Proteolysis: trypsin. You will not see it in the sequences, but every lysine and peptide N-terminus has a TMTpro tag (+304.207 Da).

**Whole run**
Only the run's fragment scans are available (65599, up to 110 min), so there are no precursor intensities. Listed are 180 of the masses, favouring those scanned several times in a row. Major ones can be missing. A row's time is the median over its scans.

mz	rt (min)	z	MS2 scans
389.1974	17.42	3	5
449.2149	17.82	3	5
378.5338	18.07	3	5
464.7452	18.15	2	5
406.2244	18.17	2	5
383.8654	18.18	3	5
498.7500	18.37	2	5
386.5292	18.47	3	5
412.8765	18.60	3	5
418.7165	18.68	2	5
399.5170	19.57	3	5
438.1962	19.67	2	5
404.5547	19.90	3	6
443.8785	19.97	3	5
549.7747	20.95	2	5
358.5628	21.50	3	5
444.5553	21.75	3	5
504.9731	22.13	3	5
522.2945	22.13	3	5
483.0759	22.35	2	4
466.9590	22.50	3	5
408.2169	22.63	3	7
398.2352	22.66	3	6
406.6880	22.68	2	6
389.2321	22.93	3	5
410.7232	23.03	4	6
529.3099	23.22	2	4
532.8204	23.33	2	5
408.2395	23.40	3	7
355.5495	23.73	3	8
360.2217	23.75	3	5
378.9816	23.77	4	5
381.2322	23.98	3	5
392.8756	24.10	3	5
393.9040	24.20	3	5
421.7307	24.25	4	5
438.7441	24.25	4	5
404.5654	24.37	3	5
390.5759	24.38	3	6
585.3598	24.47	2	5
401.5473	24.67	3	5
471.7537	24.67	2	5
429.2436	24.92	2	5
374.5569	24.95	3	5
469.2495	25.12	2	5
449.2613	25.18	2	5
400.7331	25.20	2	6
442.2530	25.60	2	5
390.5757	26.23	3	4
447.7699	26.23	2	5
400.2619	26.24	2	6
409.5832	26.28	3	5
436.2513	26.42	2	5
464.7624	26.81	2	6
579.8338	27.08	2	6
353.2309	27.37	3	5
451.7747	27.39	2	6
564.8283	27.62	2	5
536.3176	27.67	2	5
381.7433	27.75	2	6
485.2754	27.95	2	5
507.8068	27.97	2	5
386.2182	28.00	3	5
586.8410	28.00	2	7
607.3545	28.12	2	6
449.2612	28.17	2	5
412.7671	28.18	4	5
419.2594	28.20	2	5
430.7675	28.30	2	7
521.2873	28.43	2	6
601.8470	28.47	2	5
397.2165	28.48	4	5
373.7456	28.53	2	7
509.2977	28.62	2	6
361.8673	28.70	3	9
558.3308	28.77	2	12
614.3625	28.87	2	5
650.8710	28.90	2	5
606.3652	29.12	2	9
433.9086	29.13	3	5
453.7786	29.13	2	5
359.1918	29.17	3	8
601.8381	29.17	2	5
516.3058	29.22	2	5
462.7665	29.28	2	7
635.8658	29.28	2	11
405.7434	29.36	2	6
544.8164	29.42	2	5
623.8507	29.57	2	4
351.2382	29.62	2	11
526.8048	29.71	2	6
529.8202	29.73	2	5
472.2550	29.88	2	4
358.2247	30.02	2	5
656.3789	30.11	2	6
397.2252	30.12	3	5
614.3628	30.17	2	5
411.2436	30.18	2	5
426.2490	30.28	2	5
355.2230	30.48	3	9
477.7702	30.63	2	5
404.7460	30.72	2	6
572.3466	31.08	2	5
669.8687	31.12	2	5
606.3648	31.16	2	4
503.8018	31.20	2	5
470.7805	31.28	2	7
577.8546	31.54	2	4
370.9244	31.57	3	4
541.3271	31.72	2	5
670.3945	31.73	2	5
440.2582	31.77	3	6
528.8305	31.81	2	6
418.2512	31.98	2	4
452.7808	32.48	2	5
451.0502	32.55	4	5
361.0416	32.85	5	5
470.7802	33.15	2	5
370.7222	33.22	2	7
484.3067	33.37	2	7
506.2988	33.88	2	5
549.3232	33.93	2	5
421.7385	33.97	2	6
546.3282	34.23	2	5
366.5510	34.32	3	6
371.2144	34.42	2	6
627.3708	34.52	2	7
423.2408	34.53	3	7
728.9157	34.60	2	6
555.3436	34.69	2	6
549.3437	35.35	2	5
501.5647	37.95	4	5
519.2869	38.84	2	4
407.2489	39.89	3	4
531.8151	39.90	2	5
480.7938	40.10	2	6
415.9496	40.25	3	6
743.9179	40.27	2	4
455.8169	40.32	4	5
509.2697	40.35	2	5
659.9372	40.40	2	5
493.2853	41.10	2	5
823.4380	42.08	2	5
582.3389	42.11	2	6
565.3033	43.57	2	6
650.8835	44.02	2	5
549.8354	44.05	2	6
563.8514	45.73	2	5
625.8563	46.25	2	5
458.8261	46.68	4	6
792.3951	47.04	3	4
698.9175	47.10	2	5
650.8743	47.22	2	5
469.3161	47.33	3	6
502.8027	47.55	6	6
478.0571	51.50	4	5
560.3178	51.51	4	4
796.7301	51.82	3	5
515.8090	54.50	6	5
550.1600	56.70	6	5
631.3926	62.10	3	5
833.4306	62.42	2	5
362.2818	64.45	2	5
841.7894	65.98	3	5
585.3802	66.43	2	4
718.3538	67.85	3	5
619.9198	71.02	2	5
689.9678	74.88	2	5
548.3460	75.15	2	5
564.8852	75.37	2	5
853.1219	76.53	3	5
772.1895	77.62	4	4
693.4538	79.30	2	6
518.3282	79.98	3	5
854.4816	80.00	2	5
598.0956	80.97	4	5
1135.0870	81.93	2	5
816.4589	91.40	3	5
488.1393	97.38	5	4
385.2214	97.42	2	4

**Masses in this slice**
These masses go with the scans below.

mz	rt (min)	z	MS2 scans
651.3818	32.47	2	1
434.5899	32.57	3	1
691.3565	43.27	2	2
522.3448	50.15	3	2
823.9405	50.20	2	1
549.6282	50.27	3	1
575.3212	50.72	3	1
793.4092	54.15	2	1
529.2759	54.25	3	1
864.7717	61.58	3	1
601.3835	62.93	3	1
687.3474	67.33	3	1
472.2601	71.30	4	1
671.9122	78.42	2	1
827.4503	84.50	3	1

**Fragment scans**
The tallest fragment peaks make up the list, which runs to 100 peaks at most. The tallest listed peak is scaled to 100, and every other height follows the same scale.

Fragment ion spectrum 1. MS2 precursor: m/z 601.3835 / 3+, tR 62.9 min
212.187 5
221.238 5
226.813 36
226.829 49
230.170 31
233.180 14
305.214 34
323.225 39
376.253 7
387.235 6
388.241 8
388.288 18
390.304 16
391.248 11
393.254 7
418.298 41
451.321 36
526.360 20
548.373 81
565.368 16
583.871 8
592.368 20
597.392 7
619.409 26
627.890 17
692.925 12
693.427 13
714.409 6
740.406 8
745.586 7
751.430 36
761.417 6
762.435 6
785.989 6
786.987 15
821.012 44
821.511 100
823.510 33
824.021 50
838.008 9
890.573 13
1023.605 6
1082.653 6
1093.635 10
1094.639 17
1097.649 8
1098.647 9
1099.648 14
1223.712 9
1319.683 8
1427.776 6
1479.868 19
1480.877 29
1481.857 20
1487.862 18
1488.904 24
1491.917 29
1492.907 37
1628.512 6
Sequence: LFADKAPK
Certainty: secure, 99%
Interpreted peaks: 451.321: y1+ | 548.373: y2+ | 619.409: y3+ | 526.360: y4++ | 583.871: y5++ | 692.925: y7++ | 418.298: b1+ | 565.368: b2+ | 751.430: b4+ | 592.368: b5++ | 627.890: b6++ | 390.304: a1+ | 305.214: cleaved tag | 693.427: y7++ iso1

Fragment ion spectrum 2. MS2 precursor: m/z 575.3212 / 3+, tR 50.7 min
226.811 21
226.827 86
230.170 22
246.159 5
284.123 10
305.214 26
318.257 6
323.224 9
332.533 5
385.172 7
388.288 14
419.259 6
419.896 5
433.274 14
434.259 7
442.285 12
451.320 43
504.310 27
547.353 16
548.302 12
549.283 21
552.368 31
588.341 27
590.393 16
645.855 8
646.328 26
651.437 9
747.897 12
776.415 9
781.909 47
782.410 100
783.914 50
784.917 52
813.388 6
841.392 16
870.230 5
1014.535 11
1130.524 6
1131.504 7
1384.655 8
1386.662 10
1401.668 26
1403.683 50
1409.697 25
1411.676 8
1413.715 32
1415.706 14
Sequence: EDYEYIRK
Certainty: favoured, 65%
Interpreted peaks: 451.320: y1+ | 442.285: y4++ | 588.341: y6++ | 645.855: y7++ | 434.259: b1+ | 549.283: b2+ | 841.392: b4+ | 590.393: y2-NH3+ | 305.214: cleaved tag

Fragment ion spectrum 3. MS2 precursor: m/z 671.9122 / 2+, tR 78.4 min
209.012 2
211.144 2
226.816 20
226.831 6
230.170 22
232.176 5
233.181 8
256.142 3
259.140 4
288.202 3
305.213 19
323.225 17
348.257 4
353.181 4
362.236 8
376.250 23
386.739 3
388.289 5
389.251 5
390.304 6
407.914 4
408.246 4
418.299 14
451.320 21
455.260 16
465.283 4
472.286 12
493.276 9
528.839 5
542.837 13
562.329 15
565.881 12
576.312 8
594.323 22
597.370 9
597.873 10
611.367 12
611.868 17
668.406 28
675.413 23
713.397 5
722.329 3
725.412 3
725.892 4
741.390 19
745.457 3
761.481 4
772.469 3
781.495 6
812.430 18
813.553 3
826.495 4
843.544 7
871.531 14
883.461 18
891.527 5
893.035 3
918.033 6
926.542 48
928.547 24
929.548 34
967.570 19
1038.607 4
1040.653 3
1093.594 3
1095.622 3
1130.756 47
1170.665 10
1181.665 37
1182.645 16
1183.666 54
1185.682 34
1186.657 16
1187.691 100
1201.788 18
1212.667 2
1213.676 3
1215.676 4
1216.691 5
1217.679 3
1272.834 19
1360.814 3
Sequence: AWLPVPVTR
Certainty: secure, 98%
Interpreted peaks: 472.286: y4+ | 668.406: y6+ | 781.495: y7+ | 967.570: y8+ | 376.250: b1+ | 562.329: b2+ | 675.413: b3+ | 772.469: b4+ | 871.531: b5+ | 259.140: y2-NH3+ | 455.260: y4-NH3+ | 348.257: a1+ | 843.544: a5+ | 305.213: cleaved tag
Probably co-isolated: GMTFAAPIKVTLR/3 at m/z 671.74, with 288.202: y2+ | 389.251: y3+ | 493.276: b2+ | 594.323: b3+ | 741.390: b4+ | 812.430: b5+ | 883.461: b6+ | 1093.594: b8+ | 1130.756: y7+ | 1201.788: y8+ | 1272.834: y9+

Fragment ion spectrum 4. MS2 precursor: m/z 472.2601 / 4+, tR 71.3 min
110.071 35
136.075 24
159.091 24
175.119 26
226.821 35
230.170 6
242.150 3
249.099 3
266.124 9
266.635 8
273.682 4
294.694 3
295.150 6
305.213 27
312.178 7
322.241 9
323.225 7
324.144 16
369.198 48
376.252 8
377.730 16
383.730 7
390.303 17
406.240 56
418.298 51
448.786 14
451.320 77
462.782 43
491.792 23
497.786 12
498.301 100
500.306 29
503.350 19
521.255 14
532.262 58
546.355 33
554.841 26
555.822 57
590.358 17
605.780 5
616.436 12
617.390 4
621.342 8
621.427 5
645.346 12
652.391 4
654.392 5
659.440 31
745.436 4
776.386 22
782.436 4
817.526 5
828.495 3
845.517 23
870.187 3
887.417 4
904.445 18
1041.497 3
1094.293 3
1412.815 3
Sequence: IQIWHQMIYGHR
Certainty: probable, 95%
Interpreted peaks: 175.119: y1+ | 312.178: y2+ | 369.198: y3+ | 532.262: y4+ | 266.635: y4++ | 645.346: y5+ | 776.386: y6+ | 904.445: y7+ | 1041.497: y8+ | 521.255: y8++ | 418.298: b1+ | 546.355: b2+ | 659.440: b3+ | 845.517: b4+ | 491.792: b5++ | 555.822: b6++ | 621.342: b7++ | 295.150: y2-NH3+ | 887.417: y7-NH3+ | 605.780: y9-NH3++ | 828.495: b4-NH3+ | 390.303: a1+ | 817.526: a4+ | 242.150: internal-QI | 266.124: internal-HQ | 324.144: internal-WH | 110.071: immonium H | 136.075: immonium Y | 159.091: immonium W | 305.213: cleaved tag

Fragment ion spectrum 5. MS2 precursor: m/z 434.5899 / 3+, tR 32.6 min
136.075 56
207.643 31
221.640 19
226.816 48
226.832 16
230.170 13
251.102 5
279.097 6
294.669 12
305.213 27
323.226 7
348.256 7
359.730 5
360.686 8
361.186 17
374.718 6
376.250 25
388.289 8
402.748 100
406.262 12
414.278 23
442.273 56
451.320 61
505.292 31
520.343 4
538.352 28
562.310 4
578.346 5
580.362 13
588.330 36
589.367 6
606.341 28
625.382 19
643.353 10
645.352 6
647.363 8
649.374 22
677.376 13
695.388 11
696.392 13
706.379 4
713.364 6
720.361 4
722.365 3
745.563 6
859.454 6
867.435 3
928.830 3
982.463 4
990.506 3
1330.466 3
Sequence: AETASSK
Certainty: secure, 98%
Interpreted peaks: 451.320: y1+ | 538.352: y2+ | 625.382: y3+ | 376.250: b1+ | 505.292: b2+ | 606.341: b3+ | 677.376: b4+ | 520.343: y2-H2O+ | 588.330: b3-H2O+ | 348.256: a1+ | 578.346: a3+ | 305.213: cleaved tag

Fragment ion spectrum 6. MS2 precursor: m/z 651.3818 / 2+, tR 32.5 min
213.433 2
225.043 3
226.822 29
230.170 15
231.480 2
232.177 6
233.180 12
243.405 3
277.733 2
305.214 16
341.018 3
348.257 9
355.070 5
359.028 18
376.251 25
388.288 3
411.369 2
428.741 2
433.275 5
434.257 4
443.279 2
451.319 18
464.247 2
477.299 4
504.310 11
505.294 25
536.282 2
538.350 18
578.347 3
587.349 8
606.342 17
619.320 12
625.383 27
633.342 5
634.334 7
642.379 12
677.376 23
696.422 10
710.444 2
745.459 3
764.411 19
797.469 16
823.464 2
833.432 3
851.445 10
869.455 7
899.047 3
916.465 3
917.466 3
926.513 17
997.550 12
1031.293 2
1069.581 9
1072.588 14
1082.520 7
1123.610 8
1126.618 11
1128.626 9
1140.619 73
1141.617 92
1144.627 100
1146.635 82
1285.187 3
The same neutral mass as scan 5, at another charge and at about the same time. The peaks in common include scan 5's b1+, b2+, b3+, b4+, y1+, y2+ and y3+.
Sequence: AETASSK
Certainty: secure, 99%
Interpreted peaks: 451.319: y1+ | 538.350: y2+ | 625.383: y3+ | 696.422: y4+ | 797.469: y5+ | 926.513: y6+ | 376.251: b1+ | 505.294: b2+ | 606.342: b3+ | 677.376: b4+ | 764.411: b5+ | 851.445: b6+ | 833.432: b6-H2O+ | 348.257: a1+ | 477.299: a2+ | 578.347: a3+ | 642.379: parent-H2O++ | 305.214: cleaved tag

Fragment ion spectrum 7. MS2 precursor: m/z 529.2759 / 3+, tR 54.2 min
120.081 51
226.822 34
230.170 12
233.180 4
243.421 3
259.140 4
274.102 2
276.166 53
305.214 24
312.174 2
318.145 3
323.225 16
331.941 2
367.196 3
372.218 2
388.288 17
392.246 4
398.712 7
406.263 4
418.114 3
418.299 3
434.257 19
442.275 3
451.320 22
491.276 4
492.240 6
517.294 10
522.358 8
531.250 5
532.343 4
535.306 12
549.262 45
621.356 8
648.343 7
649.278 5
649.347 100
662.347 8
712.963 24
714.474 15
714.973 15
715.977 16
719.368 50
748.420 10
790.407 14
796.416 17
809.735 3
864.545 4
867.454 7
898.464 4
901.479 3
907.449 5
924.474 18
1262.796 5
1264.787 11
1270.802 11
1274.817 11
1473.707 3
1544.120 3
Sequence: ETNFAGIGTDTR
Certainty: secure, 99%
Interpreted peaks: 276.166: y2+ | 492.240: y4+ | 549.262: y5+ | 662.347: y6+ | 719.368: y7+ | 790.407: y8+ | 434.257: b1+ | 535.306: b2+ | 649.347: b3+ | 796.416: b4+ | 867.454: b5+ | 924.474: b6+ | 259.140: y2-NH3+ | 531.250: y5-H2O+ | 517.294: b2-H2O+ | 907.449: b6-NH3+ | 406.263: a1+ | 621.356: a3+ | 274.102: internal-GTD | 120.081: immonium F | 305.214: cleaved tag

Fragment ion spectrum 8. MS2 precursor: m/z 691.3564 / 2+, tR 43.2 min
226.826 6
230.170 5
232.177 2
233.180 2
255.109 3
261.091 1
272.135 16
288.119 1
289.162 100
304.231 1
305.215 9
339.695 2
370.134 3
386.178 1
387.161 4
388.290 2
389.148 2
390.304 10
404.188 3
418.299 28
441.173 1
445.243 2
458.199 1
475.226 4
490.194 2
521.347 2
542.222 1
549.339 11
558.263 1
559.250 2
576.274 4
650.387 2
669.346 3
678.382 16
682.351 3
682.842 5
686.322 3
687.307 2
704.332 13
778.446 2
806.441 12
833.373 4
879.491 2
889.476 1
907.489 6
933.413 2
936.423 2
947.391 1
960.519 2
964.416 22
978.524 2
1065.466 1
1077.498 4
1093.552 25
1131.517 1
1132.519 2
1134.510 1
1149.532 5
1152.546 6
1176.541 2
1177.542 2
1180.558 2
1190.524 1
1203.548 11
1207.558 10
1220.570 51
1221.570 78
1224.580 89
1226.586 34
Sequence: IMEQTADNR
Certainty: secure, 99%
Interpreted peaks: 289.162: y2+ | 404.188: y3+ | 475.226: y4+ | 576.274: y5+ | 704.332: y6+ | 833.373: y7+ | 964.416: y8+ | 418.299: b1+ | 549.339: b2+ | 678.382: b3+ | 806.441: b4+ | 907.489: b5+ | 978.524: b6+ | 1093.552: b7+ | 272.135: y2-NH3+ | 386.178: y3-H2O+ | 387.161: y3-NH3+ | 458.199: y4-NH3+ | 558.263: y5-H2O+ | 559.250: y5-NH3+ | 686.322: y6-H2O+ | 687.307: y6-NH3+ | 947.391: y8-NH3+ | 889.476: b5-H2O+ | 960.519: b6-H2O+ | 390.304: a1+ | 521.347: a2+ | 650.387: a3+ | 778.446: a4+ | 879.491: a5+ | 682.351: parent-H2O++ | 682.842: parent-NH3++ | 261.091: internal-ME | 288.119: internal-TAD | 389.148: internal-MEQ | 490.194: internal-MEQT | 305.215: cleaved tag

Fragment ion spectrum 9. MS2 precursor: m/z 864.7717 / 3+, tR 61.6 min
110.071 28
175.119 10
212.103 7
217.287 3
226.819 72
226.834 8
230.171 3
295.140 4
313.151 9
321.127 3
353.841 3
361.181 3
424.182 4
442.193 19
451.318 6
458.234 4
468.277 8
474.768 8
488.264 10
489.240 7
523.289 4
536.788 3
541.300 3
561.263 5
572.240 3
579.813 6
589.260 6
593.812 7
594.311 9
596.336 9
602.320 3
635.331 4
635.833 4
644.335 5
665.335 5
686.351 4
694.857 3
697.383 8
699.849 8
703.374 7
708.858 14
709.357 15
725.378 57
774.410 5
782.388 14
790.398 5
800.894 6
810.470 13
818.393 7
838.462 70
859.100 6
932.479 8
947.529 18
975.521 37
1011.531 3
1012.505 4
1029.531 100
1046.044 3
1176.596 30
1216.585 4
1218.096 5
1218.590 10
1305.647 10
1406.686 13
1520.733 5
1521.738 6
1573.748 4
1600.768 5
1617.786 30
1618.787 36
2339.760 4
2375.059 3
Sequence: YQELHPNTEFPGTATIQADR
Certainty: secure, 99%
Interpreted peaks: 175.119: y1+ | 361.181: y3+ | 489.240: y4+ | 602.320: y5+ | 703.374: y6+ | 774.410: y7+ | 932.479: y9+ | 1029.531: y10+ | 1176.596: y11+ | 1305.647: y12+ | 1406.686: y13+ | 1520.733: y14+ | 1617.786: y15+ | 468.277: b1+ | 596.336: b2+ | 725.378: b3+ | 838.462: b4+ | 975.521: b5+ | 488.264: b5++ | 536.788: b6++ | 593.812: b7++ | 644.335: b8++ | 708.858: b9++ | 782.388: b10++ | 686.351: y6-NH3+ | 458.234: y9-NH3++ | 1012.505: y10-NH3+ | 1600.768: y15-NH3+ | 635.331: b8-H2O++ | 699.849: b9-H2O++ | 697.383: a3+ | 810.470: a4+ | 947.529: a5+ | 859.100: parent-NH3+++ | 212.103: internal-PN | 295.140: internal-PNT-H2O | 313.151: internal-PNT | 442.193: internal-PNTE | 541.300: internal-PGTATI | 589.260: internal-PNTEF | 110.071: immonium H | 594.311: b7++ iso1 | 635.833: b8-H2O++ iso1 | 709.357: b9++ iso1 | 1521.738: y14+ iso1 | 1618.787: y15+ iso1

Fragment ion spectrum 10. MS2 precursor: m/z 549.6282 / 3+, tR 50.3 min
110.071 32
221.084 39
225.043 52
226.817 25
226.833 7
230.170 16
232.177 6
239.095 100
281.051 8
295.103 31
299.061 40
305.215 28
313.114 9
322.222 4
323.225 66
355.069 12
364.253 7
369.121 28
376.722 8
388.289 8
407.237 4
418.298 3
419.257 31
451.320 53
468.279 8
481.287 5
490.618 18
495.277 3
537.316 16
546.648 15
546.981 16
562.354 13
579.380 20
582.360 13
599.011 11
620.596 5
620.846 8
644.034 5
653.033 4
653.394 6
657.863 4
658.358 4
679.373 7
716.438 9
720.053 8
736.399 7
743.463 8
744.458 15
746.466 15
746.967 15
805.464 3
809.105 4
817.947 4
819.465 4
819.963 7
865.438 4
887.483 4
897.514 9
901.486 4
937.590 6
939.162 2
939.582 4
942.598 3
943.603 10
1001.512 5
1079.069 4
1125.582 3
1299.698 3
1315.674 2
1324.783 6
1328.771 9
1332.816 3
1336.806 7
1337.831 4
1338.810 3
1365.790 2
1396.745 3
Sequence: NPYGEEAMK
Certainty: probable, 90%
Interpreted peaks: 451.320: y1+ | 582.360: y2+ | 653.394: y3+ | 419.257: b1+ | 679.373: b3+ | 736.399: b4+ | 865.438: b5+ | 305.215: cleaved tag

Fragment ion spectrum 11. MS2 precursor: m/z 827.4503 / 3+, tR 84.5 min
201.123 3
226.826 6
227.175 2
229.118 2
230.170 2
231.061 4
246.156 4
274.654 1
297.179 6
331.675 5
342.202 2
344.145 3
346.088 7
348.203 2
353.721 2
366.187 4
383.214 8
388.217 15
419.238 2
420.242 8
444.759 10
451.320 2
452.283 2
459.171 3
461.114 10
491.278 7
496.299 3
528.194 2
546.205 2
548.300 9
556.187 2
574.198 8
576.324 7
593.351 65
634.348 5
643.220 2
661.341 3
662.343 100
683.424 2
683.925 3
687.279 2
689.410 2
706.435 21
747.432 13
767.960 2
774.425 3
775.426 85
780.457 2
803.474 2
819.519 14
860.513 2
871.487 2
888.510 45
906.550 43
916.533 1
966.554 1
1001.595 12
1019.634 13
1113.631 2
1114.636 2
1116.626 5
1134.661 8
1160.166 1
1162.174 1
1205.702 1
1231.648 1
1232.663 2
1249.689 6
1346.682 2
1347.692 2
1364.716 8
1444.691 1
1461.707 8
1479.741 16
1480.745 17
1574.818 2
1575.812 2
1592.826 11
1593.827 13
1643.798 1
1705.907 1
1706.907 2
Sequence: DAGNIIIDDDDISLLPLHAR
Certainty: secure, 99%
Interpreted peaks: 246.156: y2+ | 383.214: y3+ | 496.299: y4+ | 593.351: y5+ | 297.179: y5++ | 706.435: y6+ | 353.721: y6++ | 819.519: y7+ | 906.550: y8+ | 1019.634: y9+ | 1134.661: y10+ | 1249.689: y11+ | 1364.716: y12+ | 1479.741: y13+ | 1592.826: y14+ | 1705.907: y15+ | 420.242: b1+ | 491.278: b2+ | 548.300: b3+ | 662.343: b4+ | 775.426: b5+ | 888.510: b6+ | 1001.595: b7+ | 1116.626: b8+ | 1231.648: b9+ | 1346.682: b10+ | 1461.707: b11+ | 366.187: y3-NH3+ | 576.324: y5-NH3+ | 689.410: y6-NH3+ | 1232.663: y11-NH3+ | 1347.692: y12-NH3+ | 1575.812: y14-NH3+ | 871.487: b6-NH3+ | 1643.798: b13-H2O+ | 634.348: a4+ | 747.432: a5+ | 860.513: a6+ | 201.123: internal-IS | 227.175: internal-II | 229.118: internal-ID | 231.061: internal-DD | 342.202: internal-IID | 344.145: internal-IDD | 346.088: internal-DDD | 348.203: internal-PLH | 419.238: internal-PLHA | 459.171: internal-IDDD | 461.114: internal-DDDD | 1480.745: y13+ iso1 | 1593.827: y14+ iso1 | 1706.907: y15+ iso1

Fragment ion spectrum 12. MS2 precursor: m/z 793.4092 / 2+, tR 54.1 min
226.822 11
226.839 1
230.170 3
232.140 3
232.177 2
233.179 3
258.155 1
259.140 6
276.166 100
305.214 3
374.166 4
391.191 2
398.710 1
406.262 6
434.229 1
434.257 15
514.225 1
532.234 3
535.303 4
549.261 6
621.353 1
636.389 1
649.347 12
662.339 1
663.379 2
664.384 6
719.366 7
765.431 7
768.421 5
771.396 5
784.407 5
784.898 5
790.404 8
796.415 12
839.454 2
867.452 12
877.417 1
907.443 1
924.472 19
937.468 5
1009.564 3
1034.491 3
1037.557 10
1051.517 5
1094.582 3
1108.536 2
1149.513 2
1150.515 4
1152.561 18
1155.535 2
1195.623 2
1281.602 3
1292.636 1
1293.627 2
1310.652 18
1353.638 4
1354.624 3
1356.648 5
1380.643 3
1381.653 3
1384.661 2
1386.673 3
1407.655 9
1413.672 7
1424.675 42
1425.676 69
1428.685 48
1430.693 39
The same neutral mass as scan 7, at another charge and at about the same time. The peaks in common include scan 7's b4+, b5+, b6+, y2+, y5+, y6+, y7+ and y8+.
Sequence: ETNFAGIGTDTR
Certainty: secure, 99%
Interpreted peaks: 276.166: y2+ | 391.191: y3+ | 549.261: y5+ | 662.339: y6+ | 719.366: y7+ | 790.404: y8+ | 937.468: y9+ | 1051.517: y10+ | 1152.561: y11+ | 434.257: b1+ | 535.303: b2+ | 649.347: b3+ | 796.415: b4+ | 867.452: b5+ | 924.472: b6+ | 1037.557: b7+ | 1094.582: b8+ | 1195.623: b9+ | 1310.652: b10+ | 258.155: y2-H2O+ | 259.140: y2-NH3+ | 374.166: y3-NH3+ | 532.234: y5-NH3+ | 1034.491: y10-NH3+ | 907.443: b6-NH3+ | 1292.636: b10-H2O+ | 1293.627: b10-NH3+ | 406.262: a1+ | 621.353: a3+ | 768.421: a4+ | 839.454: a5+ | 1009.564: a7+ | 784.407: parent-H2O++ | 784.898: parent-NH3++ | 305.214: cleaved tag

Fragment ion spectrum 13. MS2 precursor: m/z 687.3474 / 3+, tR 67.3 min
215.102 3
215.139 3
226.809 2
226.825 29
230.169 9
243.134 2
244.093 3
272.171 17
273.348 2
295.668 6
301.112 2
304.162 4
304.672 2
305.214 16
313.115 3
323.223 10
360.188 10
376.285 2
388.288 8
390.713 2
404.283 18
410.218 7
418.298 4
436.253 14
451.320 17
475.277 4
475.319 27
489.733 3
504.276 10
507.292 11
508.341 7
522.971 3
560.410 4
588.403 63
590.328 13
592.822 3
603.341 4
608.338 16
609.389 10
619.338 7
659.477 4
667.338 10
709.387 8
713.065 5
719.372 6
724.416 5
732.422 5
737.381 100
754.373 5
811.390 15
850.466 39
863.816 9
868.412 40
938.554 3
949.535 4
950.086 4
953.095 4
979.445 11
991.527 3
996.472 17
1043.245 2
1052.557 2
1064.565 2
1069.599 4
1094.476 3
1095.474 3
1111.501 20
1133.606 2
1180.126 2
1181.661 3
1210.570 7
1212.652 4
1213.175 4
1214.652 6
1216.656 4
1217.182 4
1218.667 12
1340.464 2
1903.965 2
Sequence: MATEIVDQGGSYSLER
Certainty: secure, 99%
Interpreted peaks: 304.162: y2+ | 504.276: y4+ | 667.338: y5+ | 754.373: y6+ | 811.390: y7+ | 868.412: y8+ | 996.472: y9+ | 1111.501: y10+ | 1210.570: y11+ | 436.253: b1+ | 507.292: b2+ | 608.338: b3+ | 737.381: b4+ | 850.466: b5+ | 949.535: b6+ | 1064.565: b7+ | 979.445: y9-NH3+ | 489.733: y9-H2O++ | 1094.476: y10-NH3+ | 590.328: b3-H2O+ | 719.372: b4-H2O+ | 709.387: a4+ | 215.102: internal-VD | 215.139: internal-EI-CO | 243.134: internal-EI | 244.093: internal-DQ | 301.112: internal-DQG | 305.214: cleaved tag | 1095.474: y10-NH3+ iso1

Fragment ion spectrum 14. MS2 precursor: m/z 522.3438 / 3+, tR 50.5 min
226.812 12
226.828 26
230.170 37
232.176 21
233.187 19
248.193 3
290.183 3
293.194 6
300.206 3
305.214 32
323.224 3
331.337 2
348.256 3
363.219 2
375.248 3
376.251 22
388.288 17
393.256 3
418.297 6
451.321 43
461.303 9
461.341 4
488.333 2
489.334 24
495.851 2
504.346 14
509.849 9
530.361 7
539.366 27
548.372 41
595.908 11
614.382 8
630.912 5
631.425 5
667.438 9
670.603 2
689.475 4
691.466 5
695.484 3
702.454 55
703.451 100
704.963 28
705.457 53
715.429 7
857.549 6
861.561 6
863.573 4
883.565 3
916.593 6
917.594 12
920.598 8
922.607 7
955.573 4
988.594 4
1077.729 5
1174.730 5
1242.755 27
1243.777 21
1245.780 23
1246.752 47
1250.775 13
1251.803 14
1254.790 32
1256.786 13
Sequence: no peptide assigned

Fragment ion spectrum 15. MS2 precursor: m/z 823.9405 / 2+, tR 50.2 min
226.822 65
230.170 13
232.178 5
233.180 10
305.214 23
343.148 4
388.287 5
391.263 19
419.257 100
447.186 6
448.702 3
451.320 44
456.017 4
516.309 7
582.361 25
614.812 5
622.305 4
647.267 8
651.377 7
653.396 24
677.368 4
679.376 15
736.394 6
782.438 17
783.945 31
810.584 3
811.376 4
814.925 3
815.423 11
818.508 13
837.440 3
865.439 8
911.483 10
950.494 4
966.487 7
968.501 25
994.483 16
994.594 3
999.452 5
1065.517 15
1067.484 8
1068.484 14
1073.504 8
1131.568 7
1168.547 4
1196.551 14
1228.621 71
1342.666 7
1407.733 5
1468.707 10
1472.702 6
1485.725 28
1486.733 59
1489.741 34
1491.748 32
The same neutral mass as scan 10, at another charge and at about the same time. Shared peaks include that scan's b1+, b3+, b4+, b5+, y1+, y2+ and y3+.
Sequence: NPYGEEAMK
Certainty: secure, 99%
Interpreted peaks: 451.320: y1+ | 582.361: y2+ | 653.396: y3+ | 782.438: y4+ | 911.483: y5+ | 968.501: y6+ | 1131.568: y7+ | 1228.621: y8+ | 614.812: y8++ | 419.257: b1+ | 516.309: b2+ | 679.376: b3+ | 736.394: b4+ | 865.439: b5+ | 994.483: b6+ | 1065.517: b7+ | 1196.551: b8+ | 950.494: y6-H2O+ | 391.263: a1+ | 651.377: a3+ | 837.440: a5+ | 966.487: a6+ | 814.925: parent-H2O++ | 815.423: parent-NH3++ | 447.186: internal-PYGE | 647.267: internal-PYGEEA | 305.214: cleaved tag

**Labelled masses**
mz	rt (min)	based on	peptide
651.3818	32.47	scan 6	AETASSK
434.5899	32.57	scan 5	AETASSK
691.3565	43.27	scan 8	IMEQTADNR
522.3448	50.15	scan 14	unassigned
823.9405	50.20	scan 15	NPYGEEAMK
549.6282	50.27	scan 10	NPYGEEAMK
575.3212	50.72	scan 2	EDYEYIRK (uncertain)
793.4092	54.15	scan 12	ETNFAGIGTDTR
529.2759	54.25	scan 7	ETNFAGIGTDTR
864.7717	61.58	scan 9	YQELHPNTEFPGTATIQADR
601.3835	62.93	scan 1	LFADKAPK
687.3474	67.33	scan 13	MATEIVDQGGSYSLER
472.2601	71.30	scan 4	IQIWHQMIYGHR
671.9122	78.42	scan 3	AWLPVPVTR
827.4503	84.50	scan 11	DAGNIIIDDDDISLLPLHAR